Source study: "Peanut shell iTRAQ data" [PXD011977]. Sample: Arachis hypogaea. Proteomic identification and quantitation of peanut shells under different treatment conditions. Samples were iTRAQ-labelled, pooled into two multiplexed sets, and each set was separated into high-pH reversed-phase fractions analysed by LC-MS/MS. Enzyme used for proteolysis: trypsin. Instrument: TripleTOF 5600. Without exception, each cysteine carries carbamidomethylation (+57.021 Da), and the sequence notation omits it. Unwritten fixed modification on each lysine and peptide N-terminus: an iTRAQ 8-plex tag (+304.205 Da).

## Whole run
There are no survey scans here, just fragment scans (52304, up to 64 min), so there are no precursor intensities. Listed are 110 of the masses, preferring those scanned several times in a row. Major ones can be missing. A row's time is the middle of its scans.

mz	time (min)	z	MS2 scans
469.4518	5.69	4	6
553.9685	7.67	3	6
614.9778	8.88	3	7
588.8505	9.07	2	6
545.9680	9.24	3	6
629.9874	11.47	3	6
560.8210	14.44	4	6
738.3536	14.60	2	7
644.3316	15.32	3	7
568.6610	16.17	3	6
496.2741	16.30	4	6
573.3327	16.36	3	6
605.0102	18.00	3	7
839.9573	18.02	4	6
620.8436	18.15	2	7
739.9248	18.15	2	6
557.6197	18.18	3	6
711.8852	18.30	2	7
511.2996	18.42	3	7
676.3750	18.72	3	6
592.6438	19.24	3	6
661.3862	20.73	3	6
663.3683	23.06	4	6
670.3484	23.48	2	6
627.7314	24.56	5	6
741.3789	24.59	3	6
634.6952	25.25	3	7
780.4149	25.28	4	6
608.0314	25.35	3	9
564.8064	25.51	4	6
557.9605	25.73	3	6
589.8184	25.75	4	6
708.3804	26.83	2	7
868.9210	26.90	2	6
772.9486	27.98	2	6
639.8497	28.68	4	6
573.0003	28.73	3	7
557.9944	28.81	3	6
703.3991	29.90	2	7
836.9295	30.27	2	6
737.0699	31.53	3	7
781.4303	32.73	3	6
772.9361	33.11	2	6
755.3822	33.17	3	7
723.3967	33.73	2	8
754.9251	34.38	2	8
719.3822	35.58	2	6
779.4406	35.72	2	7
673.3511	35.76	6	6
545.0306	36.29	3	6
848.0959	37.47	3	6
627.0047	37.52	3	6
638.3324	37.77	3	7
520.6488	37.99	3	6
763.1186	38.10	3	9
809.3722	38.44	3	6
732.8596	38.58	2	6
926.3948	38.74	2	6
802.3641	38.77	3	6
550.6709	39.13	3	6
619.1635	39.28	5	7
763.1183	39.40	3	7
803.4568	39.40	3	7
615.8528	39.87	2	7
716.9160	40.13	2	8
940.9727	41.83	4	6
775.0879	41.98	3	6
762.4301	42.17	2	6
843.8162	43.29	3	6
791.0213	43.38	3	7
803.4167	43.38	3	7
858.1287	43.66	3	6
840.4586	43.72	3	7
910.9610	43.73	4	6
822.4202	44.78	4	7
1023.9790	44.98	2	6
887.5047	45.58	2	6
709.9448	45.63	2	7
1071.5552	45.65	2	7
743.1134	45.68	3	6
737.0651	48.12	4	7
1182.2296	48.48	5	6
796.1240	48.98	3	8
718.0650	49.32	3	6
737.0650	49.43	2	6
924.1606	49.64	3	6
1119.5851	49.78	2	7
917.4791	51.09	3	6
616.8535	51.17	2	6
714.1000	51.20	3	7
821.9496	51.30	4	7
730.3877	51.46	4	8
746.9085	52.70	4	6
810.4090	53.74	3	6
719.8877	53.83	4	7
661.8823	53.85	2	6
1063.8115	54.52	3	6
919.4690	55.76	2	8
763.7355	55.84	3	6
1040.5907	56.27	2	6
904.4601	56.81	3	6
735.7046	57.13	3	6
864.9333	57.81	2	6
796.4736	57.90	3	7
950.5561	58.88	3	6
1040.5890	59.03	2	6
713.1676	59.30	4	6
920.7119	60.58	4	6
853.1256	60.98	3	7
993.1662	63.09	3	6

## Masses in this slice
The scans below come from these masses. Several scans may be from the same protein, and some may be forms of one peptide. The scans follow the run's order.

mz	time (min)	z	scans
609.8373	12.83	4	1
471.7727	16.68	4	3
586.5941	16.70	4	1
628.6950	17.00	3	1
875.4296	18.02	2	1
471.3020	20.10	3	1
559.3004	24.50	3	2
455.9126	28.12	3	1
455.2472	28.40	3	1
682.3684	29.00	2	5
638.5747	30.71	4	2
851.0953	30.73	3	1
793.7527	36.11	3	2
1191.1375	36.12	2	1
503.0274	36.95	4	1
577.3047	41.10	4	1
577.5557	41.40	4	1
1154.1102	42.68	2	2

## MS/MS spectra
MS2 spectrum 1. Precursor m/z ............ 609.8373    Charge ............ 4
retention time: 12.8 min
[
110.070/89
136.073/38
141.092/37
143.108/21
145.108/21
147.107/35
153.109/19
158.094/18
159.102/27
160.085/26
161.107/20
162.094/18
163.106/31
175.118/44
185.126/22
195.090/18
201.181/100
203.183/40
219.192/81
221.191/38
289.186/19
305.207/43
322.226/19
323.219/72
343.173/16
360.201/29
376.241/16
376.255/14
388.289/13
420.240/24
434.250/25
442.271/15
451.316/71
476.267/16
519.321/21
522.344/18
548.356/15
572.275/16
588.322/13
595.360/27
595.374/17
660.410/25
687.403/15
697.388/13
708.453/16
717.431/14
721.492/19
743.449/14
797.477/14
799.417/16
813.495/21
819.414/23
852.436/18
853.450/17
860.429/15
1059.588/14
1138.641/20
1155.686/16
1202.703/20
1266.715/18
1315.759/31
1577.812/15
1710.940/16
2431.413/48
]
Candidate: EILHVQGGQCGNQIGSK at M+3 (confidence 0.95)
Source protein: a variant or close relative of Tubulin beta chain (Ahy_B02g060954, A0A445AJN6)
Identified fragments:
[
110.070/89 imm. H
136.073/38 unknown
141.092/37 unknown
143.108/21 unknown
145.108/21 unknown
147.107/35 unknown
153.109/19 unknown
158.094/18 unknown
159.102/27 unknown
160.085/26 unknown
161.107/20 unknown
162.094/18 unknown
163.106/31 unknown
175.118/44 unknown
185.126/22 unknown
195.090/18 unknown
201.181/100 unknown
203.183/40 unknown
219.192/81 unknown
221.191/38 unknown
289.186/19 y3-H2O^2
305.207/43 unknown
322.226/19 unknown
323.219/72 unknown
343.173/16 unknown
360.201/29 unknown
376.241/16 unknown
376.255/14 unknown
388.289/13 unknown
420.240/24 unknown
434.250/25 b1
442.271/15 unknown
451.316/71 y1
476.267/16 unknown
519.321/21 unknown
522.344/18 unknown
548.356/15 unknown
572.275/16 unknown
588.322/13 unknown
595.360/27 unknown
595.374/17 y3
660.410/25 unknown
687.403/15 unknown
697.388/13 unknown
708.453/16 y4
717.431/14 unknown
721.492/19 unknown
743.449/14 unknown
797.477/14 b4
799.417/16 b12^2
813.495/21 unknown
819.414/23 unknown
852.436/18 unknown
853.450/17 unknown
860.429/15 unknown
1059.588/14 unknown
1138.641/20 b8
1155.686/16 unknown
1202.703/20 unknown
1266.715/18 b9
1315.759/31 unknown
1577.812/15 unknown
1710.940/16 unknown
2431.413/48 unknown
]

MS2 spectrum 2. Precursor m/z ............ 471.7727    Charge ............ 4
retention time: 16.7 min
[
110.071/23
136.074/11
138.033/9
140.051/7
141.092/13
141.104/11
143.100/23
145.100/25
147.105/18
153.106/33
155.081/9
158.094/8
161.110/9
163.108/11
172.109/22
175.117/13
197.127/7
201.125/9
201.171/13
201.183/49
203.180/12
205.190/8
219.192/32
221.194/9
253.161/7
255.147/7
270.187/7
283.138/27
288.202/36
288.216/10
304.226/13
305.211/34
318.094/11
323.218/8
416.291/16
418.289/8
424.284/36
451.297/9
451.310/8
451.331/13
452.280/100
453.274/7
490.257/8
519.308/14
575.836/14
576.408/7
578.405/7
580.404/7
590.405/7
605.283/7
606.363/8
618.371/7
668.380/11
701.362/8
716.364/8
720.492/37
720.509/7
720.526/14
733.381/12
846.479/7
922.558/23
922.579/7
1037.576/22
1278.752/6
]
Candidate: FPGQLN[Deamidated]SDLRK (confidence 0.98)
Source protein: Tubulin beta chain (Ahy_B02g060954, A0A445AJN6)
Identified fragments:
[
110.071/23 unknown
136.074/11 unknown
138.033/9 unknown
140.051/7 unknown
141.092/13 unknown
141.104/11 unknown
143.100/23 unknown
145.100/25 unknown
147.105/18 unknown
153.106/33 unknown
155.081/9 unknown
158.094/8 unknown
161.110/9 unknown
163.108/11 unknown
172.109/22 unknown
175.117/13 unknown
197.127/7 unknown
201.125/9 unknown
201.171/13 unknown
201.183/49 unknown
203.180/12 unknown
205.190/8 unknown
219.192/32 unknown
221.194/9 unknown
253.161/7 unknown
255.147/7 unknown
270.187/7 unknown
283.138/27 int(PGQ)
288.202/36 unknown
288.216/10 unknown
304.226/13 unknown
305.211/34 intact tag
318.094/11 int(N[Deamidated]SD)
323.218/8 unknown
416.291/16 unknown
418.289/8 unknown
424.284/36 a1
451.297/9 unknown
451.310/8 y1
451.331/13 unknown
452.280/100 b1
453.274/7 y5-NH3^2
490.257/8 unknown
519.308/14 y6^2
575.836/14 y7^2
576.408/7 unknown
578.405/7 unknown
580.404/7 unknown
590.405/7 unknown
605.283/7 unknown
606.363/8 b3
618.371/7 unknown
668.380/11 y9^2
701.362/8 unknown
716.364/8 unknown
720.492/37 unknown
720.509/7 y3
720.526/14 unknown
733.381/12 unknown
846.479/7 unknown
922.558/23 y5
922.579/7 unknown
1037.576/22 y6
1278.752/6 y8
]

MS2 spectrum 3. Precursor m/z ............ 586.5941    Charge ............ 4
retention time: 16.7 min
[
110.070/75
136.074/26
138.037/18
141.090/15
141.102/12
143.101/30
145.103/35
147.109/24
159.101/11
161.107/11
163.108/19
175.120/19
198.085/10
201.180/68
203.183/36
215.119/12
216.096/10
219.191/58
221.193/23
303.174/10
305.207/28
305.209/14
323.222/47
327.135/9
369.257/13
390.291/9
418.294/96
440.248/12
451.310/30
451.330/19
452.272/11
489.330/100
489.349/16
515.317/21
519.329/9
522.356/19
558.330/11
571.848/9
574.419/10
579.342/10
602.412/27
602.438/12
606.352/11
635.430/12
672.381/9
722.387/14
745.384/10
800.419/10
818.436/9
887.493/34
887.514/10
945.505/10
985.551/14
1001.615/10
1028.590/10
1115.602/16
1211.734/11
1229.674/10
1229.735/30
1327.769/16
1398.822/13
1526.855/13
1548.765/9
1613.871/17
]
Candidate: unidentified

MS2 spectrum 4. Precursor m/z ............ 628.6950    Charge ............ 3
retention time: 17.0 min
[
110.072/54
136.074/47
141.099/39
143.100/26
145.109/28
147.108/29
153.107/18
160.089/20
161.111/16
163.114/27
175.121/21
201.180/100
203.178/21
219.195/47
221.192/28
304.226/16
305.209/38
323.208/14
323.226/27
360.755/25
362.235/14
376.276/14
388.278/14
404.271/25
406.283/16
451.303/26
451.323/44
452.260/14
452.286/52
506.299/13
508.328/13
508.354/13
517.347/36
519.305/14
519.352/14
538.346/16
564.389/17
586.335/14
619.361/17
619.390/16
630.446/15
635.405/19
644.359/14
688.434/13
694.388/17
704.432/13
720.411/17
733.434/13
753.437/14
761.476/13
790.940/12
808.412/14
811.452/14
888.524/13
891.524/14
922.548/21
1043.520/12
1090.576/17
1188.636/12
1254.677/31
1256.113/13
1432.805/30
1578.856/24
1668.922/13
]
Candidate: unknown

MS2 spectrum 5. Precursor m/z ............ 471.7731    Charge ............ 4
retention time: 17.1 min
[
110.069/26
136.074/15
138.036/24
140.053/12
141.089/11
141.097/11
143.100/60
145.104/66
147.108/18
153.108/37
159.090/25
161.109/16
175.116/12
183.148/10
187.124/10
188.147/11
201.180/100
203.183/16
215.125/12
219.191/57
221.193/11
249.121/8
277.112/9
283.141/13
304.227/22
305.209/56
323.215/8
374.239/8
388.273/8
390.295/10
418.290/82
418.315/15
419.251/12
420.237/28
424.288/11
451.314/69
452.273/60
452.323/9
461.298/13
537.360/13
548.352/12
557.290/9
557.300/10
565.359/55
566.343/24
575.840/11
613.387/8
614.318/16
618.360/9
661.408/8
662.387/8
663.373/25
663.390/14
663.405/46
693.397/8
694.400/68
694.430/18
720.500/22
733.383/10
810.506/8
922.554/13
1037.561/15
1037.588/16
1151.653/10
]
Same precursor as scan 2 and at about the same time. Recurring here: scan 2's b1, y1, y3, y5, y6 and y7^2.
Candidate: FPGQLN[Deamidated]SDLRK (confidence 0.75) or other (confidence 0.25)
Source protein: Tubulin beta chain (Ahy_B02g060954, A0A445AJN6), if the peptide is right
Identified fragments:
[
110.069/26 unknown
136.074/15 unknown
138.036/24 unknown
140.053/12 unknown
141.089/11 unknown
141.097/11 unknown
143.100/60 unknown
145.104/66 unknown
147.108/18 unknown
153.108/37 unknown
159.090/25 unknown
161.109/16 unknown
175.116/12 unknown
183.148/10 unknown
187.124/10 unknown
188.147/11 unknown
201.180/100 unknown
203.183/16 unknown
215.125/12 unknown
219.191/57 unknown
221.193/11 unknown
249.121/8 unknown
277.112/9 unknown
283.141/13 unknown
304.227/22 unknown
305.209/56 intact tag
323.215/8 unknown
374.239/8 unknown
388.273/8 unknown
390.295/10 unknown
418.290/82 unknown
418.315/15 unknown
419.251/12 unknown
420.237/28 unknown
424.288/11 a1
451.314/69 y1
452.273/60 b1
452.323/9 unknown
461.298/13 unknown
537.360/13 unknown
548.352/12 unknown
557.290/9 unknown
557.300/10 unknown
565.359/55 unknown
566.343/24 unknown
575.840/11 y7^2
613.387/8 unknown
614.318/16 unknown
618.360/9 unknown
661.408/8 unknown
662.387/8 unknown
663.373/25 unknown
663.390/14 unknown
663.405/46 unknown
693.397/8 unknown
694.400/68 unknown
694.430/18 unknown
720.500/22 y3
733.383/10 unknown
810.506/8 unknown
922.554/13 y5
1037.561/15 unknown
1037.588/16 y6
1151.653/10 unknown
]

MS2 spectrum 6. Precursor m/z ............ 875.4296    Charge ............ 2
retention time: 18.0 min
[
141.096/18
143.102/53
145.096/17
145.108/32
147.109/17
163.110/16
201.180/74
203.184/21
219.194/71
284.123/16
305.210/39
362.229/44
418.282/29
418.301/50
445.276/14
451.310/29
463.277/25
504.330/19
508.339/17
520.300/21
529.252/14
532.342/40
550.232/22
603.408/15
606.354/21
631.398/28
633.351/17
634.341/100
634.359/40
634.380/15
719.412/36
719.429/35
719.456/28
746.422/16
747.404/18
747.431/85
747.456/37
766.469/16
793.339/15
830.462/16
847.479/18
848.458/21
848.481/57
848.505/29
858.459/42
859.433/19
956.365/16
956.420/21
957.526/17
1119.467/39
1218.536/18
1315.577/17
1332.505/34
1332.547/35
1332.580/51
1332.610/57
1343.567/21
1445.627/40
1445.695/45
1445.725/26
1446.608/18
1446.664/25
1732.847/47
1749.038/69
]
Candidate: INVYYNEASCGR (confidence 0.90)
Source protein: Tubulin beta chain (Ahy_B02g060954, A0A445AJN6)
Identified fragments:
[
141.096/18 unknown
143.102/53 unknown
145.096/17 unknown
145.108/32 unknown
147.109/17 unknown
163.110/16 unknown
201.180/74 unknown
203.184/21 unknown
219.194/71 unknown
284.123/16 unknown
305.210/39 unknown
362.229/44 unknown
418.282/29 unknown
418.301/50 b1
445.276/14 unknown
451.310/29 unknown
463.277/25 unknown
504.330/19 unknown
508.339/17 unknown
520.300/21 unknown
529.252/14 unknown
532.342/40 b2
550.232/22 y5
603.408/15 a3
606.354/21 unknown
631.398/28 b3
633.351/17 unknown
634.341/100 unknown
634.359/40 unknown
634.380/15 unknown
719.412/36 unknown
719.429/35 unknown
719.456/28 unknown
746.422/16 unknown
747.404/18 unknown
747.431/85 unknown
747.456/37 unknown
766.469/16 unknown
793.339/15 y7
830.462/16 unknown
847.479/18 unknown
848.458/21 unknown
848.481/57 unknown
848.505/29 unknown
858.459/42 unknown
859.433/19 unknown
956.365/16 unknown
956.420/21 unknown
957.526/17 b5
1119.467/39 y9
1218.536/18 y10
1315.577/17 unknown
1332.505/34 unknown
1332.547/35 unknown
1332.580/51 y11
1332.610/57 unknown
1343.567/21 unknown
1445.627/40 unknown
1445.695/45 unknown
1445.725/26 unknown
1446.608/18 unknown
1446.664/25 unknown
1732.847/47 unknown
1749.038/69 unknown
]

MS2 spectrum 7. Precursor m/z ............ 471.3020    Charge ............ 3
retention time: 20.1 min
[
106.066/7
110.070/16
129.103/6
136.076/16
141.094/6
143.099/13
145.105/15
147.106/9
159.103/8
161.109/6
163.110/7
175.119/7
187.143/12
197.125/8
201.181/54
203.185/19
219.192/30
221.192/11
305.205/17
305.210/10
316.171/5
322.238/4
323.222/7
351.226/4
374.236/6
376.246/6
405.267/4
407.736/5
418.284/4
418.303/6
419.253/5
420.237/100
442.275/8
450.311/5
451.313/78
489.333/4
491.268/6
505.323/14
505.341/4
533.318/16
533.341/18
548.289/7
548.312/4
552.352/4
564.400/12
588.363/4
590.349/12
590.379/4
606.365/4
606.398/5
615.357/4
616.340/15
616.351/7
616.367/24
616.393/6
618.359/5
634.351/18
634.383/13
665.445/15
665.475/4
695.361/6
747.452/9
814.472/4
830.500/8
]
Candidate: DLTLTLK (confidence 0.30) or DITLTLK (confidence 0.30) or DLTITIK (confidence 0.30)
Mass alone cannot separate the I and L versions.
Source protein: ABC transporter domain-containing protein (Ahy_A09g041433, A0A445BCS3)
Identified fragments (first sequence):
[
106.066/7 unknown
110.070/16 unknown
129.103/6 unknown
136.076/16 unknown
141.094/6 unknown
143.099/13 unknown
145.105/15 unknown
147.106/9 unknown
159.103/8 unknown
161.109/6 unknown
163.110/7 unknown
175.119/7 unknown
187.143/12 unknown
197.125/8 unknown
201.181/54 unknown
203.185/19 unknown
219.192/30 unknown
221.192/11 unknown
305.205/17 unknown
305.210/10 intact tag
316.171/5 unknown
322.238/4 unknown
323.222/7 unknown
351.226/4 unknown
374.236/6 unknown
376.246/6 unknown
405.267/4 unknown
407.736/5 unknown
418.284/4 unknown
418.303/6 unknown
419.253/5 unknown
420.237/100 b1
442.275/8 unknown
450.311/5 unknown
451.313/78 y1
489.333/4 unknown
491.268/6 unknown
505.323/14 a2
505.341/4 unknown
533.318/16 b2
533.341/18 unknown
548.289/7 unknown
548.312/4 unknown
552.352/4 unknown
564.400/12 y2
588.363/4 unknown
590.349/12 unknown
590.379/4 unknown
606.365/4 a3
606.398/5 unknown
615.357/4 unknown
616.340/15 unknown
616.351/7 unknown
616.367/24 b3-H2O
616.393/6 unknown
618.359/5 unknown
634.351/18 unknown
634.383/13 unknown
665.445/15 y3
665.475/4 unknown
695.361/6 unknown
747.452/9 b4
814.472/4 unknown
830.500/8 b5-H2O
]

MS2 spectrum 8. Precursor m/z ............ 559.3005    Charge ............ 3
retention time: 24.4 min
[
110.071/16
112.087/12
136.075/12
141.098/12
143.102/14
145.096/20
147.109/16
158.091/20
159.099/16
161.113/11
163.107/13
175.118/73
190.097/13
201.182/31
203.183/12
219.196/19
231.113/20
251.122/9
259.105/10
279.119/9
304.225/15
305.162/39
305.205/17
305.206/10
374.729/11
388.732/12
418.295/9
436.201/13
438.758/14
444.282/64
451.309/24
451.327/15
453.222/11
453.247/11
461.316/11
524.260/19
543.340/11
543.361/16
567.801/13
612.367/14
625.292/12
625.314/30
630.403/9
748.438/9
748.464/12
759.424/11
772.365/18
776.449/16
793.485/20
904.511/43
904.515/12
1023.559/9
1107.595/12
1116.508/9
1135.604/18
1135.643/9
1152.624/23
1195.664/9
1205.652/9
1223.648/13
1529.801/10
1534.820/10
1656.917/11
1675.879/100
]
Candidate: RVSEQFTAMFR (confidence 0.99)
Source protein: Tubulin beta chain (Ahy_B02g060954, A0A445AJN6)
Identified fragments:
[
110.071/16 unknown
112.087/12 imm. R-NH3
136.075/12 unknown
141.098/12 unknown
143.102/14 unknown
145.096/20 unknown
147.109/16 unknown
158.091/20 y1-NH3
159.099/16 unknown
161.113/11 unknown
163.107/13 unknown
175.118/73 y1
190.097/13 unknown
201.182/31 unknown
203.183/12 unknown
219.196/19 unknown
231.113/20 unknown
251.122/9 unknown
259.105/10 unknown
279.119/9 unknown
304.225/15 unknown
305.162/39 y2-NH3
305.205/17 unknown
305.206/10 unknown
374.729/11 unknown
388.732/12 b4^2
418.295/9 unknown
436.201/13 y3-NH3
438.758/14 unknown
444.282/64 unknown
451.309/24 unknown
451.327/15 unknown
453.222/11 y3
453.247/11 unknown
461.316/11 b1
524.260/19 y4
543.340/11 unknown
543.361/16 b2-NH3
567.801/13 b7-H2O^2
612.367/14 unknown
625.292/12 unknown
625.314/30 y5
630.403/9 unknown
748.438/9 unknown
748.464/12 unknown
759.424/11 b4-NH3
772.365/18 y6
776.449/16 b4
793.485/20 unknown
904.511/43 unknown
904.515/12 b5
1023.559/9 unknown
1107.595/12 unknown
1116.508/9 y9
1135.604/18 b7-NH3
1135.643/9 unknown
1152.624/23 b7
1195.664/9 a8
1205.652/9 b8-H2O
1223.648/13 b8
1529.801/10 unknown
1534.820/10 unknown
1656.917/11 unknown
1675.879/100 precursor
]

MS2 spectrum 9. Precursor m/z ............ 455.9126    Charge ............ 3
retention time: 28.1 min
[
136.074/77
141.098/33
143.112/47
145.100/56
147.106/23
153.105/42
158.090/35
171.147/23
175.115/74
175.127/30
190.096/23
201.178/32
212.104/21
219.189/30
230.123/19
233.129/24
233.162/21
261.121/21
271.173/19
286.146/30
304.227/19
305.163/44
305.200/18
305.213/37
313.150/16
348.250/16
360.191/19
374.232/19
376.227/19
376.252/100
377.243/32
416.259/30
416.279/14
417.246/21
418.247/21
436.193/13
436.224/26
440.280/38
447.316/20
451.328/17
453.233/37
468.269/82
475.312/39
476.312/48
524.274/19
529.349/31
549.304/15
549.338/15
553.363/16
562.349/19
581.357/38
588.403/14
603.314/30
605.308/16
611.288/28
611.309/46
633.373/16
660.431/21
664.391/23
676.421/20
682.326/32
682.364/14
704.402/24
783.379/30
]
Candidate: YLTASAMFR at M+2 (confidence 0.90)
Source protein: Tubulin beta chain (Ahy_B02g060954, A0A445AJN6)
Identified fragments:
[
136.074/77 imm. Y
141.098/33 unknown
143.112/47 unknown
145.100/56 unknown
147.106/23 unknown
153.105/42 unknown
158.090/35 y1-NH3
171.147/23 unknown
175.115/74 unknown
175.127/30 unknown
190.096/23 unknown
201.178/32 unknown
212.104/21 unknown
219.189/30 unknown
230.123/19 unknown
233.129/24 unknown
233.162/21 unknown
261.121/21 unknown
271.173/19 unknown
286.146/30 unknown
304.227/19 unknown
305.163/44 y2-NH3
305.200/18 unknown
305.213/37 intact tag
313.150/16 unknown
348.250/16 unknown
360.191/19 unknown
374.232/19 unknown
376.227/19 unknown
376.252/100 unknown
377.243/32 unknown
416.259/30 unknown
416.279/14 unknown
417.246/21 unknown
418.247/21 unknown
436.193/13 y3-NH3
436.224/26 unknown
440.280/38 a1
447.316/20 unknown
451.328/17 unknown
453.233/37 y3
468.269/82 b1
475.312/39 unknown
476.312/48 unknown
524.274/19 y4
529.349/31 unknown
549.304/15 unknown
549.338/15 unknown
553.363/16 a2
562.349/19 unknown
581.357/38 b2
588.403/14 unknown
603.314/30 unknown
605.308/16 unknown
611.288/28 y5
611.309/46 unknown
633.373/16 unknown
660.431/21 unknown
664.391/23 b3-H2O
676.421/20 unknown
682.326/32 y6
682.364/14 precursor^2
704.402/24 unknown
783.379/30 y7
]

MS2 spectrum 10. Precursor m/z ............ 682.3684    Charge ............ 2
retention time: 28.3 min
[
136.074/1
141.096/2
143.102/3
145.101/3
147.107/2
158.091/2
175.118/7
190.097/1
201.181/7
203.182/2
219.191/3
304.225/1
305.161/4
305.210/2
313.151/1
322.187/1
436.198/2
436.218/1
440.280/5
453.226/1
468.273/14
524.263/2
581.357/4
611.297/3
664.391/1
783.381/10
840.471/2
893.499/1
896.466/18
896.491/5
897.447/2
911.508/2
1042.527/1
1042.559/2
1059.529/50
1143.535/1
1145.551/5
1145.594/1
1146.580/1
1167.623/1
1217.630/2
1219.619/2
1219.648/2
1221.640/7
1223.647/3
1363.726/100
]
Candidate: YLTASAMFR (confidence 0.99)
Source protein: Tubulin beta chain (Ahy_B02g060954, A0A445AJN6)
Identified fragments:
[
136.074/1 imm. Y
141.096/2 unknown
143.102/3 unknown
145.101/3 unknown
147.107/2 unknown
158.091/2 y1-NH3
175.118/7 y1
190.097/1 unknown
201.181/7 unknown
203.182/2 unknown
219.191/3 unknown
304.225/1 unknown
305.161/4 y2-NH3
305.210/2 intact tag
313.151/1 unknown
322.187/1 y2
436.198/2 y3-NH3
436.218/1 unknown
440.280/5 a1
453.226/1 y3
468.273/14 b1
524.263/2 y4
581.357/4 b2
611.297/3 y5
664.391/1 b3-H2O
783.381/10 y7
840.471/2 b5
893.499/1 b6-H2O
896.466/18 y8
896.491/5 unknown
897.447/2 unknown
911.508/2 b6
1042.527/1 unknown
1042.559/2 b7
1059.529/50 unknown
1143.535/1 unknown
1145.551/5 unknown
1145.594/1 unknown
1146.580/1 unknown
1167.623/1 unknown
1217.630/2 unknown
1219.619/2 unknown
1219.648/2 unknown
1221.640/7 unknown
1223.647/3 unknown
1363.726/100 precursor
]

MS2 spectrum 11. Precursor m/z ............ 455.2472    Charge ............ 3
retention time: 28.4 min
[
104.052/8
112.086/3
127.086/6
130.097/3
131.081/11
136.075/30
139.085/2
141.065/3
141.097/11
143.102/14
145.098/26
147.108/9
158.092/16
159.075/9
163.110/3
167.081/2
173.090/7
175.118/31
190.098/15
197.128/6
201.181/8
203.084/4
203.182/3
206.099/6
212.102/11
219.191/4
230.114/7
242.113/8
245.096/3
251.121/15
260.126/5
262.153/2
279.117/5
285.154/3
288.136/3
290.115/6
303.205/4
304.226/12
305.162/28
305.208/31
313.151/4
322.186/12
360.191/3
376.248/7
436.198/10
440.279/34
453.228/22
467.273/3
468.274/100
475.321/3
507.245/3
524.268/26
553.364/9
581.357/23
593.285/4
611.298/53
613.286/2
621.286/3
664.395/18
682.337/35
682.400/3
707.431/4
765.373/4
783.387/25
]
The same neutral mass as scan 10, in a different charge state and at about the same time. Recurring here: scan 10's b1, b2, y1, y2, y3, y4, y5 and y7.
Candidate: YLTASAMFR (confidence 0.99)
Source protein: Tubulin beta chain (Ahy_B02g060954, A0A445AJN6)
Identified fragments:
[
104.052/8 imm. M
112.086/3 imm. R-NH3
127.086/6 unknown
130.097/3 unknown
131.081/11 int(AS-CO)
136.075/30 imm. Y
139.085/2 unknown
141.065/3 int(AS-H2O)
141.097/11 unknown
143.102/14 unknown
145.098/26 int(TA-CO)
147.108/9 unknown
158.092/16 y1-NH3
159.075/9 int(AS)
163.110/3 unknown
167.081/2 unknown
173.090/7 int(TA)
175.118/31 y1
190.098/15 unknown
197.128/6 unknown
201.181/8 unknown
203.084/4 int(AM)
203.182/3 unknown
206.099/6 unknown
212.102/11 int(ASA-H2O)
219.191/4 unknown
230.114/7 int(ASA)
242.113/8 int(TAS-H2O)
245.096/3 unknown
251.121/15 int(MF-CO)
260.126/5 int(TAS)
262.153/2 unknown
279.117/5 int(MF)
285.154/3 unknown
288.136/3 unknown
290.115/6 int(SAM)
303.205/4 unknown
304.226/12 unknown
305.162/28 y2-NH3
305.208/31 unknown
313.151/4 unknown
322.186/12 y2
360.191/3 unknown
376.248/7 unknown
436.198/10 y3-NH3
440.279/34 a1
453.228/22 y3
467.273/3 unknown
468.274/100 b1
475.321/3 unknown
507.245/3 y4-NH3
524.268/26 y4
553.364/9 a2
581.357/23 b2
593.285/4 y5-H2O
611.298/53 y5
613.286/2 unknown
621.286/3 unknown
664.395/18 b3-H2O
682.337/35 y6
682.400/3 b3
707.431/4 unknown
765.373/4 y7-H2O
783.387/25 y7
]

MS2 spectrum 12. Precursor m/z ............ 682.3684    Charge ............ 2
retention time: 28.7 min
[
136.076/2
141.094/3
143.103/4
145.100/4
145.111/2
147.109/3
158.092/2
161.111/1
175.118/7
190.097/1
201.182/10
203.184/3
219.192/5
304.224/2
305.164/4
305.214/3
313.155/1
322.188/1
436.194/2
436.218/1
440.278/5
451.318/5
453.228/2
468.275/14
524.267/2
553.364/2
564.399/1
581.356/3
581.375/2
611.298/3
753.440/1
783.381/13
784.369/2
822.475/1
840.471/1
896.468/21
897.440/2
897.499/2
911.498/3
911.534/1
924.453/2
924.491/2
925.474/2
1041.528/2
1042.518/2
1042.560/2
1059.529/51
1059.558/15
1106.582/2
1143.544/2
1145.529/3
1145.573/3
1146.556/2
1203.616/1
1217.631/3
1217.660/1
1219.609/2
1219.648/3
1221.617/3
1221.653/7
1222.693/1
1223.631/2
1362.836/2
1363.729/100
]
Same precursor as scan 10 and at about the same time. Recurring here: that scan's b7, y1, y2, y3, y4, y5, y7 and y8.
Candidate: YLTASAMFR (confidence 0.99)
Source protein: Tubulin beta chain (Ahy_B02g060954, A0A445AJN6)
Identified fragments:
[
136.076/2 imm. Y
141.094/3 unknown
143.103/4 unknown
145.100/4 unknown
145.111/2 unknown
147.109/3 unknown
158.092/2 y1-NH3
161.111/1 unknown
175.118/7 y1
190.097/1 unknown
201.182/10 unknown
203.184/3 unknown
219.192/5 unknown
304.224/2 unknown
305.164/4 y2-NH3
305.214/3 intact tag
313.155/1 unknown
322.188/1 y2
436.194/2 y3-NH3
436.218/1 unknown
440.278/5 a1
451.318/5 unknown
453.228/2 y3
468.275/14 b1
524.267/2 y4
553.364/2 a2
564.399/1 unknown
581.356/3 b2
581.375/2 unknown
611.298/3 y5
753.440/1 b4
783.381/13 y7
784.369/2 unknown
822.475/1 b5-H2O
840.471/1 b5
896.468/21 y8
897.440/2 unknown
897.499/2 unknown
911.498/3 b6
911.534/1 unknown
924.453/2 unknown
924.491/2 unknown
925.474/2 unknown
1041.528/2 unknown
1042.518/2 unknown
1042.560/2 b7
1059.529/51 unknown
1059.558/15 unknown
1106.582/2 unknown
1143.544/2 unknown
1145.529/3 unknown
1145.573/3 unknown
1146.556/2 unknown
1203.616/1 unknown
1217.631/3 unknown
1217.660/1 unknown
1219.609/2 unknown
1219.648/3 unknown
1221.617/3 unknown
1221.653/7 unknown
1222.693/1 unknown
1223.631/2 unknown
1362.836/2 unknown
1363.729/100 precursor
]

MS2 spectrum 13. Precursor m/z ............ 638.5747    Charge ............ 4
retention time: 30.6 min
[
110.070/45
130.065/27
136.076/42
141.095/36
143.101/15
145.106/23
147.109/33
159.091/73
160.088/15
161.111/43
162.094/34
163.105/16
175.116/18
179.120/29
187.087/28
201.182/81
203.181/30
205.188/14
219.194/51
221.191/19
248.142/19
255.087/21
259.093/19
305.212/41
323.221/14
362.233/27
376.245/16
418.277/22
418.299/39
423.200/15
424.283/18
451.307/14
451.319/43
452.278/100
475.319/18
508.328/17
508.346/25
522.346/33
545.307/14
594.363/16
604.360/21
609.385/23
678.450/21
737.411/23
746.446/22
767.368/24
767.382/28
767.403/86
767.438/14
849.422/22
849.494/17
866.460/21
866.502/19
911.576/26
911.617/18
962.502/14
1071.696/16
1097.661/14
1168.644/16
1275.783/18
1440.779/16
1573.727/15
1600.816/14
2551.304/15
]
Candidate: FWEVICDEHGIDHTGK (confidence 0.99)
Source protein: a variant or close relative of Tubulin beta chain (Ahy_B02g060954, A0A445AJN6)
Identified fragments:
[
110.070/45 imm. H
130.065/27 unknown
136.076/42 unknown
141.095/36 unknown
143.101/15 unknown
145.106/23 unknown
147.109/33 unknown
159.091/73 imm. W
160.088/15 unknown
161.111/43 unknown
162.094/34 unknown
163.105/16 unknown
175.116/18 unknown
179.120/29 unknown
187.087/28 unknown
201.182/81 unknown
203.181/30 unknown
205.188/14 unknown
219.194/51 unknown
221.191/19 unknown
248.142/19 unknown
255.087/21 unknown
259.093/19 unknown
305.212/41 intact tag
323.221/14 unknown
362.233/27 unknown
376.245/16 unknown
418.277/22 unknown
418.299/39 unknown
423.200/15 int(HGID)
424.283/18 a1
451.307/14 unknown
451.319/43 y1
452.278/100 b1
475.319/18 unknown
508.328/17 unknown
508.346/25 y2
522.346/33 unknown
545.307/14 unknown
594.363/16 unknown
604.360/21 unknown
609.385/23 y3
678.450/21 unknown
737.411/23 unknown
746.446/22 y4
767.368/24 unknown
767.382/28 unknown
767.403/86 b3
767.438/14 unknown
849.422/22 unknown
849.494/17 unknown
866.460/21 b4
866.502/19 unknown
911.576/26 unknown
911.617/18 unknown
962.502/14 unknown
1071.696/16 unknown
1097.661/14 unknown
1168.644/16 y8
1275.783/18 unknown
1440.779/16 unknown
1573.727/15 unknown
1600.816/14 unknown
2551.304/15 unknown
]

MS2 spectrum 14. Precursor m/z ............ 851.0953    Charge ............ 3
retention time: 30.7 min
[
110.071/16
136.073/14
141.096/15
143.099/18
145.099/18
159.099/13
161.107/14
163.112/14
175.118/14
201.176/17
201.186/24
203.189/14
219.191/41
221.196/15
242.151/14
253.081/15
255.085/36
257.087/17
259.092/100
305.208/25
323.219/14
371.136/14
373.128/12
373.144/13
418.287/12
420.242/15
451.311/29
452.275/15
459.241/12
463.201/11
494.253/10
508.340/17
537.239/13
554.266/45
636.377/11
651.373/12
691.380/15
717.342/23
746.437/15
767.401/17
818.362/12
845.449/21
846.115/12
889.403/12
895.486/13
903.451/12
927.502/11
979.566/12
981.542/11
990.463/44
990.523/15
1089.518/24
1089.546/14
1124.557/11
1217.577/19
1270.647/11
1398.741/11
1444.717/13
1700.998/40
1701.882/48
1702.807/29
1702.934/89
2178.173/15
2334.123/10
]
Same neutral mass as scan 13, in a different charge state and at about the same time. Shared peaks include scan 13's b1, b3, y1, y2 and y4.
Candidate: FWEVICDEHGIDHTGK (confidence 0.90)
Source protein: a variant or close relative of Tubulin beta chain (Ahy_B02g060954, A0A445AJN6)
Identified fragments:
[
110.071/16 imm. H
136.073/14 unknown
141.096/15 unknown
143.099/18 unknown
145.099/18 unknown
159.099/13 unknown
161.107/14 unknown
163.112/14 unknown
175.118/14 unknown
201.176/17 unknown
201.186/24 unknown
203.189/14 unknown
219.191/41 unknown
221.196/15 unknown
242.151/14 unknown
253.081/15 unknown
255.085/36 unknown
257.087/17 unknown
259.092/100 unknown
305.208/25 intact tag
323.219/14 unknown
371.136/14 unknown
373.128/12 unknown
373.144/13 unknown
418.287/12 unknown
420.242/15 unknown
451.311/29 y1
452.275/15 b1
459.241/12 unknown
463.201/11 unknown
494.253/10 unknown
508.340/17 y2
537.239/13 unknown
554.266/45 unknown
636.377/11 unknown
651.373/12 unknown
691.380/15 unknown
717.342/23 unknown
746.437/15 y4
767.401/17 b3
818.362/12 unknown
845.449/21 unknown
846.115/12 unknown
889.403/12 unknown
895.486/13 unknown
903.451/12 unknown
927.502/11 unknown
979.566/12 b5
981.542/11 unknown
990.463/44 unknown
990.523/15 unknown
1089.518/24 unknown
1089.546/14 unknown
1124.557/11 unknown
1217.577/19 unknown
1270.647/11 unknown
1398.741/11 unknown
1444.717/13 unknown
1700.998/40 unknown
1701.882/48 unknown
1702.807/29 unknown
1702.934/89 unknown
2178.173/15 unknown
2334.123/10 unknown
]

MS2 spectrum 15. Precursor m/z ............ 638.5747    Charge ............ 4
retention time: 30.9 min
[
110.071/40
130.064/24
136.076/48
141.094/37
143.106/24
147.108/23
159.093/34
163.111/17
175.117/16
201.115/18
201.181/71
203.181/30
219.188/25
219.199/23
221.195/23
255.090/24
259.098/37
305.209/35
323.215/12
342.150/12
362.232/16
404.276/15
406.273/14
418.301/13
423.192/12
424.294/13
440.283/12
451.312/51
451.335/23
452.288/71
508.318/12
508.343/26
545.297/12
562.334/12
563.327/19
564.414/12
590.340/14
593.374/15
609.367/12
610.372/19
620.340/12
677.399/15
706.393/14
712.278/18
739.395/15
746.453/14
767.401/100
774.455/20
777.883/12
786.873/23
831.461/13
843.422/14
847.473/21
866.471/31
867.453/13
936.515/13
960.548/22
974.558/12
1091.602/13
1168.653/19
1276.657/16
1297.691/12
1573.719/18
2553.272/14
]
Same precursor as scan 13 and at about the same time. Recurring here: that scan's b1, b3, b4, y1, y2, y4 and y8.
Candidate: FWEVICDEHGIDHTGK (confidence 0.99)
Source protein: a variant or close relative of Tubulin beta chain (Ahy_B02g060954, A0A445AJN6)
Identified fragments:
[
110.071/40 imm. H
130.064/24 unknown
136.076/48 unknown
141.094/37 unknown
143.106/24 unknown
147.108/23 unknown
159.093/34 imm. W
163.111/17 unknown
175.117/16 unknown
201.115/18 unknown
201.181/71 unknown
203.181/30 unknown
219.188/25 unknown
219.199/23 unknown
221.195/23 unknown
255.090/24 unknown
259.098/37 unknown
305.209/35 unknown
323.215/12 unknown
342.150/12 unknown
362.232/16 unknown
404.276/15 unknown
406.273/14 unknown
418.301/13 unknown
423.192/12 unknown
424.294/13 a1
440.283/12 unknown
451.312/51 y1
451.335/23 unknown
452.288/71 b1
508.318/12 unknown
508.343/26 y2
545.297/12 unknown
562.334/12 unknown
563.327/19 unknown
564.414/12 unknown
590.340/14 unknown
593.374/15 unknown
609.367/12 unknown
610.372/19 a2
620.340/12 b2-H2O
677.399/15 unknown
706.393/14 unknown
712.278/18 unknown
739.395/15 a3
746.453/14 y4
767.401/100 b3
774.455/20 unknown
777.883/12 y11-H2O^2
786.873/23 y11^2
831.461/13 unknown
843.422/14 y12^2
847.473/21 unknown
866.471/31 b4
867.453/13 unknown
936.515/13 unknown
960.548/22 unknown
974.558/12 y6
1091.602/13 unknown
1168.653/19 y8
1276.657/16 unknown
1297.691/12 y9
1573.719/18 unknown
2553.272/14 unknown
]

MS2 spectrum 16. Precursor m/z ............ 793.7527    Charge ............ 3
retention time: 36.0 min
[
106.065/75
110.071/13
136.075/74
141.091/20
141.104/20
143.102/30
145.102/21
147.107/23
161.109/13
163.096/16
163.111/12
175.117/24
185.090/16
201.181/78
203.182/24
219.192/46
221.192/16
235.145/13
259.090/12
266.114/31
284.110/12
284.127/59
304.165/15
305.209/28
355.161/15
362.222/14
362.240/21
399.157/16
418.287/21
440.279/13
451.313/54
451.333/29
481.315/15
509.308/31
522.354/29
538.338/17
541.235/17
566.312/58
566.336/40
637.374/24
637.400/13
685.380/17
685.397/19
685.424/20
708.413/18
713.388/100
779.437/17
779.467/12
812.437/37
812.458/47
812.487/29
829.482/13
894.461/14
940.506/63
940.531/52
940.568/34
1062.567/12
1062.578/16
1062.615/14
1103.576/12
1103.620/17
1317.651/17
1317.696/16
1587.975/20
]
Candidate: GFGFVQYVDPADAADAK (confidence 0.99)
Source protein: RRM domain-containing protein (Ahy_B04g069195, A0A444ZBY0)
Identified fragments:
[
106.065/75 unknown
110.071/13 unknown
136.075/74 imm. Y
141.091/20 unknown
141.104/20 unknown
143.102/30 unknown
145.102/21 unknown
147.107/23 unknown
161.109/13 unknown
163.096/16 unknown
163.111/12 unknown
175.117/24 unknown
185.090/16 unknown
201.181/78 unknown
203.182/24 unknown
219.192/46 unknown
221.192/16 unknown
235.145/13 unknown
259.090/12 unknown
266.114/31 unknown
284.110/12 unknown
284.127/59 unknown
304.165/15 int(GFV)
305.209/28 unknown
355.161/15 int(PADA)
362.222/14 unknown
362.240/21 b1
399.157/16 unknown
418.287/21 unknown
440.279/13 unknown
451.313/54 y1
451.333/29 unknown
481.315/15 a2
509.308/31 b2
522.354/29 y2
538.338/17 a3
541.235/17 unknown
566.312/58 unknown
566.336/40 unknown
637.374/24 y3
637.400/13 unknown
685.380/17 unknown
685.397/19 a4
685.424/20 unknown
708.413/18 y4
713.388/100 b4
779.437/17 unknown
779.467/12 y5
812.437/37 unknown
812.458/47 b5
812.487/29 unknown
829.482/13 unknown
894.461/14 unknown
940.506/63 unknown
940.531/52 b6
940.568/34 unknown
1062.567/12 unknown
1062.578/16 y8
1062.615/14 unknown
1103.576/12 b7
1103.620/17 unknown
1317.651/17 unknown
1317.696/16 b9
1587.975/20 unknown
]

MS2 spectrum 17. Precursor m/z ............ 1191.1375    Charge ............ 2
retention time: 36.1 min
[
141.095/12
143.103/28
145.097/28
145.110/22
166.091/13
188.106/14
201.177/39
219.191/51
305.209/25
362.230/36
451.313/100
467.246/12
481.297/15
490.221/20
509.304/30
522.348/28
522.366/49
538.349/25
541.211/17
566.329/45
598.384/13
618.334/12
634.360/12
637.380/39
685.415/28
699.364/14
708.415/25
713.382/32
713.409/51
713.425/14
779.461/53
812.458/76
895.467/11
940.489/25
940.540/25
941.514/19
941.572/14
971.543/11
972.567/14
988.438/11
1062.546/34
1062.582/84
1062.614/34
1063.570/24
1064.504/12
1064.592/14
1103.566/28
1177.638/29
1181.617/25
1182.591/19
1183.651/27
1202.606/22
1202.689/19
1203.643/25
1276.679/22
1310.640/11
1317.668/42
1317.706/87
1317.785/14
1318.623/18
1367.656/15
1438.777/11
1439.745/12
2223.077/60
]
Candidate: GFGFVQYVDPADAADAK at M+2 (confidence 0.99)
Source protein: RRM domain-containing protein (Ahy_B04g069195, A0A444ZBY0)
Identified fragments:
[
141.095/12 unknown
143.103/28 unknown
145.097/28 unknown
145.110/22 unknown
166.091/13 unknown
188.106/14 unknown
201.177/39 unknown
219.191/51 unknown
305.209/25 intact tag
362.230/36 b1
451.313/100 y1
467.246/12 unknown
481.297/15 unknown
490.221/20 unknown
509.304/30 b2
522.348/28 y2
522.366/49 unknown
538.349/25 unknown
541.211/17 unknown
566.329/45 b3
598.384/13 unknown
618.334/12 unknown
634.360/12 unknown
637.380/39 y3
685.415/28 unknown
699.364/14 unknown
708.415/25 y4
713.382/32 b4
713.409/51 unknown
713.425/14 unknown
779.461/53 y5
812.458/76 b5
895.467/11 unknown
940.489/25 unknown
940.540/25 unknown
941.514/19 unknown
941.572/14 unknown
971.543/11 unknown
972.567/14 unknown
988.438/11 unknown
1062.546/34 unknown
1062.582/84 y8
1062.614/34 unknown
1063.570/24 unknown
1064.504/12 unknown
1064.592/14 unknown
1103.566/28 b7
1177.638/29 unknown
1181.617/25 precursor-NH3^2
1182.591/19 unknown
1183.651/27 unknown
1202.606/22 unknown
1202.689/19 unknown
1203.643/25 unknown
1276.679/22 y10
1310.640/11 unknown
1317.668/42 b9
1317.706/87 unknown
1317.785/14 unknown
1318.623/18 unknown
1367.656/15 unknown
1438.777/11 unknown
1439.745/12 y11
2223.077/60 unknown
]

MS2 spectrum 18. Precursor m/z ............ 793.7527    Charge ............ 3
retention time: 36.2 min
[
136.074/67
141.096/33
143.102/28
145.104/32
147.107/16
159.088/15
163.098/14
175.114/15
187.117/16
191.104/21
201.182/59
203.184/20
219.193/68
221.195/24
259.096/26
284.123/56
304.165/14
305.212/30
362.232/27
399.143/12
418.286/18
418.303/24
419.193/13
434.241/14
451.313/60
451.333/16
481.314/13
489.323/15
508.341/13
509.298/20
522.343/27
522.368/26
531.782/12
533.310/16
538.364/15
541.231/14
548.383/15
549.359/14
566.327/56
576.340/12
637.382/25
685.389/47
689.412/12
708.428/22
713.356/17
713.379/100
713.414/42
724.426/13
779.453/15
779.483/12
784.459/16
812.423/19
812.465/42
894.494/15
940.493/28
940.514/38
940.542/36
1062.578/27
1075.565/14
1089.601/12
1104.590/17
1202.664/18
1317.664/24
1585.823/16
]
The same precursor as scan 16 and at about the same time. The peaks in common include scan 16's b4, b5, b6, y1, y3, y4, y5 and y8.
Candidate: GFGFVQYVDPADAADAK (confidence 0.99)
Source protein: RRM domain-containing protein (Ahy_B04g069195, A0A444ZBY0)
Identified fragments:
[
136.074/67 imm. Y
141.096/33 unknown
143.102/28 unknown
145.104/32 unknown
147.107/16 unknown
159.088/15 unknown
163.098/14 unknown
175.114/15 unknown
187.117/16 unknown
191.104/21 unknown
201.182/59 unknown
203.184/20 unknown
219.193/68 unknown
221.195/24 unknown
259.096/26 unknown
284.123/56 int(DPA)
304.165/14 int(GFV)
305.212/30 intact tag
362.232/27 b1
399.143/12 unknown
418.286/18 unknown
418.303/24 unknown
419.193/13 unknown
434.241/14 unknown
451.313/60 y1
451.333/16 unknown
481.314/13 a2
489.323/15 unknown
508.341/13 unknown
509.298/20 b2
522.343/27 unknown
522.368/26 unknown
531.782/12 y8^2
533.310/16 unknown
538.364/15 unknown
541.231/14 unknown
548.383/15 unknown
549.359/14 unknown
566.327/56 b3
576.340/12 unknown
637.382/25 y3
685.389/47 unknown
689.412/12 unknown
708.428/22 y4
713.356/17 unknown
713.379/100 b4
713.414/42 unknown
724.426/13 unknown
779.453/15 y5
779.483/12 unknown
784.459/16 a5
812.423/19 unknown
812.465/42 b5
894.494/15 y6
940.493/28 unknown
940.514/38 b6
940.542/36 unknown
1062.578/27 y8
1075.565/14 unknown
1089.601/12 unknown
1104.590/17 unknown
1202.664/18 b8
1317.664/24 b9
1585.823/16 unknown
]

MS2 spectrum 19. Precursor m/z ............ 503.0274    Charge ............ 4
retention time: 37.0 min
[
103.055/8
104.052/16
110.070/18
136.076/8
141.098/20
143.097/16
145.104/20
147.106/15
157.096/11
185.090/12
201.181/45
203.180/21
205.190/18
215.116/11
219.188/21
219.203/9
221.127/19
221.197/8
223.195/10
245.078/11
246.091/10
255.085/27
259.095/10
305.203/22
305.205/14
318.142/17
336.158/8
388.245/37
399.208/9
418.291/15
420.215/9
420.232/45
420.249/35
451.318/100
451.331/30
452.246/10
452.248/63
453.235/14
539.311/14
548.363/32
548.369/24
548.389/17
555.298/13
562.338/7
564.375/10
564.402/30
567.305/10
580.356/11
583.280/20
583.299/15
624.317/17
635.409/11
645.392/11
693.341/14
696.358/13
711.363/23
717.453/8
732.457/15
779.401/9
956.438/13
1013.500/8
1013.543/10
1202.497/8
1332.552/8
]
Candidate: M[Oxidation]MLTFSVFPSPK (confidence 0.95)
Source protein: Tubulin beta chain (Ahy_B02g060954, A0A445AJN6)
Identified fragments:
[
103.055/8 unknown
104.052/16 imm. M
110.070/18 unknown
136.076/8 unknown
141.098/20 unknown
143.097/16 unknown
145.104/20 unknown
147.106/15 unknown
157.096/11 unknown
185.090/12 unknown
201.181/45 unknown
203.180/21 unknown
205.190/18 unknown
215.116/11 unknown
219.188/21 unknown
219.203/9 unknown
221.127/19 unknown
221.197/8 unknown
223.195/10 unknown
245.078/11 unknown
246.091/10 unknown
255.085/27 unknown
259.095/10 unknown
305.203/22 unknown
305.205/14 unknown
318.142/17 unknown
336.158/8 int(TFS)
388.245/37 unknown
399.208/9 unknown
418.291/15 unknown
420.215/9 unknown
420.232/45 unknown
420.249/35 unknown
451.318/100 y1
451.331/30 unknown
452.246/10 unknown
452.248/63 b1
453.235/14 unknown
539.311/14 unknown
548.363/32 unknown
548.369/24 y2
548.389/17 unknown
555.298/13 a2
562.338/7 unknown
564.375/10 unknown
564.402/30 unknown
567.305/10 unknown
580.356/11 unknown
583.280/20 b2
583.299/15 unknown
624.317/17 unknown
635.409/11 y3
645.392/11 unknown
693.341/14 unknown
696.358/13 unknown
711.363/23 unknown
717.453/8 unknown
732.457/15 y4
779.401/9 b4-H2O
956.438/13 unknown
1013.500/8 b6-H2O
1013.543/10 unknown
1202.497/8 unknown
1332.552/8 unknown
]

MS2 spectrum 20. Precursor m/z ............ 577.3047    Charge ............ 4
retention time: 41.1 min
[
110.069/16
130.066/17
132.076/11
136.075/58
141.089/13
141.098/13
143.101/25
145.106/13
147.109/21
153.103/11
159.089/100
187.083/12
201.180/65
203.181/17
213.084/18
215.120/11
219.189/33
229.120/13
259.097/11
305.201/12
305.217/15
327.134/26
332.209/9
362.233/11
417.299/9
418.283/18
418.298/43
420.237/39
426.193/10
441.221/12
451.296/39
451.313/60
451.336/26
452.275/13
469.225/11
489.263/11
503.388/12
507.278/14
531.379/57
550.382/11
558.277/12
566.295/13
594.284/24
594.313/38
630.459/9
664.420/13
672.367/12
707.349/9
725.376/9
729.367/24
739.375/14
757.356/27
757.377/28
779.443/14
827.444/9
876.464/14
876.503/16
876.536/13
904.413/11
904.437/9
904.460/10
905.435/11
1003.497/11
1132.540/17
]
Candidate: N[Deamidated]SSYFVEWIPNNVK (confidence 0.90)
Source protein: Tubulin beta chain (Ahy_B02g060954, A0A445AJN6)
Identified fragments:
[
110.069/16 unknown
130.066/17 unknown
132.076/11 unknown
136.075/58 imm. Y
141.089/13 unknown
141.098/13 unknown
143.101/25 unknown
145.106/13 unknown
147.109/21 unknown
153.103/11 unknown
159.089/100 imm. W
187.083/12 unknown
201.180/65 unknown
203.181/17 unknown
213.084/18 unknown
215.120/11 unknown
219.189/33 unknown
229.120/13 unknown
259.097/11 unknown
305.201/12 unknown
305.217/15 unknown
327.134/26 unknown
332.209/9 unknown
362.233/11 unknown
417.299/9 unknown
418.283/18 unknown
418.298/43 unknown
420.237/39 b1
426.193/10 unknown
441.221/12 unknown
451.296/39 unknown
451.313/60 y1
451.336/26 unknown
452.275/13 unknown
469.225/11 unknown
489.263/11 b2-H2O
503.388/12 unknown
507.278/14 b2
531.379/57 unknown
550.382/11 y2
558.277/12 unknown
566.295/13 a3
594.284/24 unknown
594.313/38 b3
630.459/9 unknown
664.420/13 y3
672.367/12 unknown
707.349/9 unknown
725.376/9 unknown
729.367/24 a4
739.375/14 unknown
757.356/27 unknown
757.377/28 b4
779.443/14 unknown
827.444/9 unknown
876.464/14 unknown
876.503/16 unknown
876.536/13 unknown
904.413/11 unknown
904.437/9 b5
904.460/10 unknown
905.435/11 unknown
1003.497/11 b6
1132.540/17 b7
]

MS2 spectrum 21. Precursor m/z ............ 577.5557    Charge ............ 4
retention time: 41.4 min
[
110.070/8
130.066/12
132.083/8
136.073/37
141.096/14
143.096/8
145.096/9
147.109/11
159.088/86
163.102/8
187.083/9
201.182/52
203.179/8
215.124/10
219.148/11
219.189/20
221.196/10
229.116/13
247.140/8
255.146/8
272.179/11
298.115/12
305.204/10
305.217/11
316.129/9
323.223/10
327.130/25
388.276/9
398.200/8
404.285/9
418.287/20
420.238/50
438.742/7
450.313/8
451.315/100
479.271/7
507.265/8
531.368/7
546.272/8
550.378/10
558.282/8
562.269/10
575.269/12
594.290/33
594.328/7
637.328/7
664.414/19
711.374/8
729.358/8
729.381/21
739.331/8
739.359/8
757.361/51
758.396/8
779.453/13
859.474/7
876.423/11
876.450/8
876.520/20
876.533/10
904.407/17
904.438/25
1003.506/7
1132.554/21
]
Compared with scan 20, this peptide measures about 1.00 Da heavier. Shared peaks include that scan's b1, b2, b4, b5, b6, b7, y1 and y2.
Candidate: N[Deamidated]SSYFVEWIPNN[Deamidated]VK (confidence 0.55) or N[Deamidated]SSYFVEWIPN[Deamidated]NVK (confidence 0.45)
The doubt is over which residue is modified.
Source protein: Tubulin beta chain (Ahy_B02g060954, A0A445AJN6)
Identified fragments (first sequence):
[
110.070/8 unknown
130.066/12 unknown
132.083/8 unknown
136.073/37 imm. Y
141.096/14 unknown
143.096/8 unknown
145.096/9 unknown
147.109/11 unknown
159.088/86 unknown
163.102/8 unknown
187.083/9 unknown
201.182/52 unknown
203.179/8 unknown
215.124/10 unknown
219.148/11 unknown
219.189/20 unknown
221.196/10 unknown
229.116/13 unknown
247.140/8 unknown
255.146/8 unknown
272.179/11 unknown
298.115/12 unknown
305.204/10 unknown
305.217/11 unknown
316.129/9 unknown
323.223/10 unknown
327.130/25 int(PNN[Deamidated])
388.276/9 unknown
398.200/8 unknown
404.285/9 unknown
418.287/20 unknown
420.238/50 b1
438.742/7 unknown
450.313/8 unknown
451.315/100 y1
479.271/7 a2
507.265/8 b2
531.368/7 unknown
546.272/8 unknown
550.378/10 y2
558.282/8 unknown
562.269/10 unknown
575.269/12 unknown
594.290/33 unknown
594.328/7 unknown
637.328/7 unknown
664.414/19 unknown
711.374/8 unknown
729.358/8 unknown
729.381/21 unknown
739.331/8 unknown
739.359/8 b4-H2O
757.361/51 b4
758.396/8 unknown
779.453/13 y4
859.474/7 y5-NH3
876.423/11 unknown
876.450/8 unknown
876.520/20 y5
876.533/10 unknown
904.407/17 unknown
904.438/25 b5
1003.506/7 b6
1132.554/21 b7
]

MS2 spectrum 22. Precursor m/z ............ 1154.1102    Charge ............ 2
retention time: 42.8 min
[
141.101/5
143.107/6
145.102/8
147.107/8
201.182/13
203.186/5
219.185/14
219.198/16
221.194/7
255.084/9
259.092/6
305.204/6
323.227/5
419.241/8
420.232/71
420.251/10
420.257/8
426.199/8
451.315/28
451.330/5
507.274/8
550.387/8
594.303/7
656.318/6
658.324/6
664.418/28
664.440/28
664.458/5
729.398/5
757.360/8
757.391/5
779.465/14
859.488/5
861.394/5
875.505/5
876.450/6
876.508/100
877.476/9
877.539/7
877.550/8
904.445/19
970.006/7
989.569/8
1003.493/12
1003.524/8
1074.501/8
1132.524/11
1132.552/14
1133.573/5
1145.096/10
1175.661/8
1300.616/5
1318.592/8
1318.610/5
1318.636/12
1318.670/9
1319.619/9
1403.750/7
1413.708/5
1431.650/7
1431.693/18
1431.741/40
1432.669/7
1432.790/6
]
Compared with scan 20, this peptide measures about 1.02 Da heavier. Recurring here: scan 20's b2, b3, b4, b5, b6, b7, y1 and y2.
Candidate: N[Deamidated]SSYFVEWIPN[Deamidated]NVK (confidence 0.90) or N[Deamidated]SSYFVEWIPNN[Deamidated]VK (confidence 0.05)
The doubt is over which residue is modified.
Source protein: Tubulin beta chain (Ahy_B02g060954, A0A445AJN6)
Identified fragments (first sequence):
[
141.101/5 unknown
143.107/6 unknown
145.102/8 unknown
147.107/8 unknown
201.182/13 unknown
203.186/5 unknown
219.185/14 unknown
219.198/16 unknown
221.194/7 unknown
255.084/9 unknown
259.092/6 unknown
305.204/6 unknown
323.227/5 unknown
419.241/8 unknown
420.232/71 b1
420.251/10 unknown
420.257/8 unknown
426.199/8 int(PN[Deamidated]NV)
451.315/28 y1
451.330/5 unknown
507.274/8 b2
550.387/8 y2
594.303/7 b3
656.318/6 unknown
658.324/6 unknown
664.418/28 unknown
664.440/28 y3
664.458/5 unknown
729.398/5 unknown
757.360/8 b4
757.391/5 unknown
779.465/14 y4
859.488/5 y5-NH3
861.394/5 unknown
875.505/5 unknown
876.450/6 unknown
876.508/100 y5
877.476/9 unknown
877.539/7 unknown
877.550/8 unknown
904.445/19 b5
970.006/7 unknown
989.569/8 unknown
1003.493/12 b6
1003.524/8 unknown
1074.501/8 unknown
1132.524/11 unknown
1132.552/14 b7
1133.573/5 unknown
1145.096/10 precursor-H2O^2
1175.661/8 y7
1300.616/5 b8-H2O
1318.592/8 unknown
1318.610/5 unknown
1318.636/12 b8
1318.670/9 unknown
1319.619/9 unknown
1403.750/7 unknown
1413.708/5 b9-H2O
1431.650/7 unknown
1431.693/18 b9
1431.741/40 unknown
1432.669/7 unknown
1432.790/6 unknown
]

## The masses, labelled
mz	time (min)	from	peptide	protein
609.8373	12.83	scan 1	EILHVQGGQCGNQIGSK at M+3	a variant or close relative of Tubulin beta chain (A0A445AJN6)
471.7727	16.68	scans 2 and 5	FPGQLN[Deamidated]SDLRK	Tubulin beta chain (A0A445AJN6)
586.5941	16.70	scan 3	unknown	-
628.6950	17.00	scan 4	unknown	-
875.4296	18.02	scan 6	INVYYNEASCGR	Tubulin beta chain (A0A445AJN6)
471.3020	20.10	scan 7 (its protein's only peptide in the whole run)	DLTLTLK (I or L uncertain)	ABC transporter domain-containing protein (A0A445BCS3) (rests on one peptide)
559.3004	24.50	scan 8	RVSEQFTAMFR	Tubulin beta chain (A0A445AJN6)
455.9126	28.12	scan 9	YLTASAMFR at M+2	Tubulin beta chain (A0A445AJN6)
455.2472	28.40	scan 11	YLTASAMFR	Tubulin beta chain (A0A445AJN6)
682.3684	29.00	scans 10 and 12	YLTASAMFR	Tubulin beta chain (A0A445AJN6)
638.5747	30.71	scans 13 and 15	FWEVICDEHGIDHTGK	a variant or close relative of Tubulin beta chain (A0A445AJN6)
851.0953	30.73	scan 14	FWEVICDEHGIDHTGK	a variant or close relative of Tubulin beta chain (A0A445AJN6)
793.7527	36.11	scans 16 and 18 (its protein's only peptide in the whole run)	GFGFVQYVDPADAADAK	RRM domain-containing protein (A0A444ZBY0) (rests on one peptide)
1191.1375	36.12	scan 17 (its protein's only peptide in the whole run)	GFGFVQYVDPADAADAK at M+2	RRM domain-containing protein (A0A444ZBY0) (rests on one peptide)
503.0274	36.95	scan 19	M[Oxidation]MLTFSVFPSPK	Tubulin beta chain (A0A445AJN6)
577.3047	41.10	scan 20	N[Deamidated]SSYFVEWIPNNVK	Tubulin beta chain (A0A445AJN6)
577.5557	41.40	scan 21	N[Deamidated]SSYFVEWIPNN[Deamidated]VK (site uncertain)	Tubulin beta chain (A0A445AJN6)
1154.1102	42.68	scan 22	N[Deamidated]SSYFVEWIPN[Deamidated]NVK (site uncertain)	Tubulin beta chain (A0A445AJN6)

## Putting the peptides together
- Scans 1, 2, 6, 8, 9, 10, 11, 12, 13, 14, 15, 19, 20, 21 and 22: 8 peptides of Tubulin beta chain (Ahy_B02g060954, A0A445AJN6) or of its close relatives. Scan 5 may belong here too.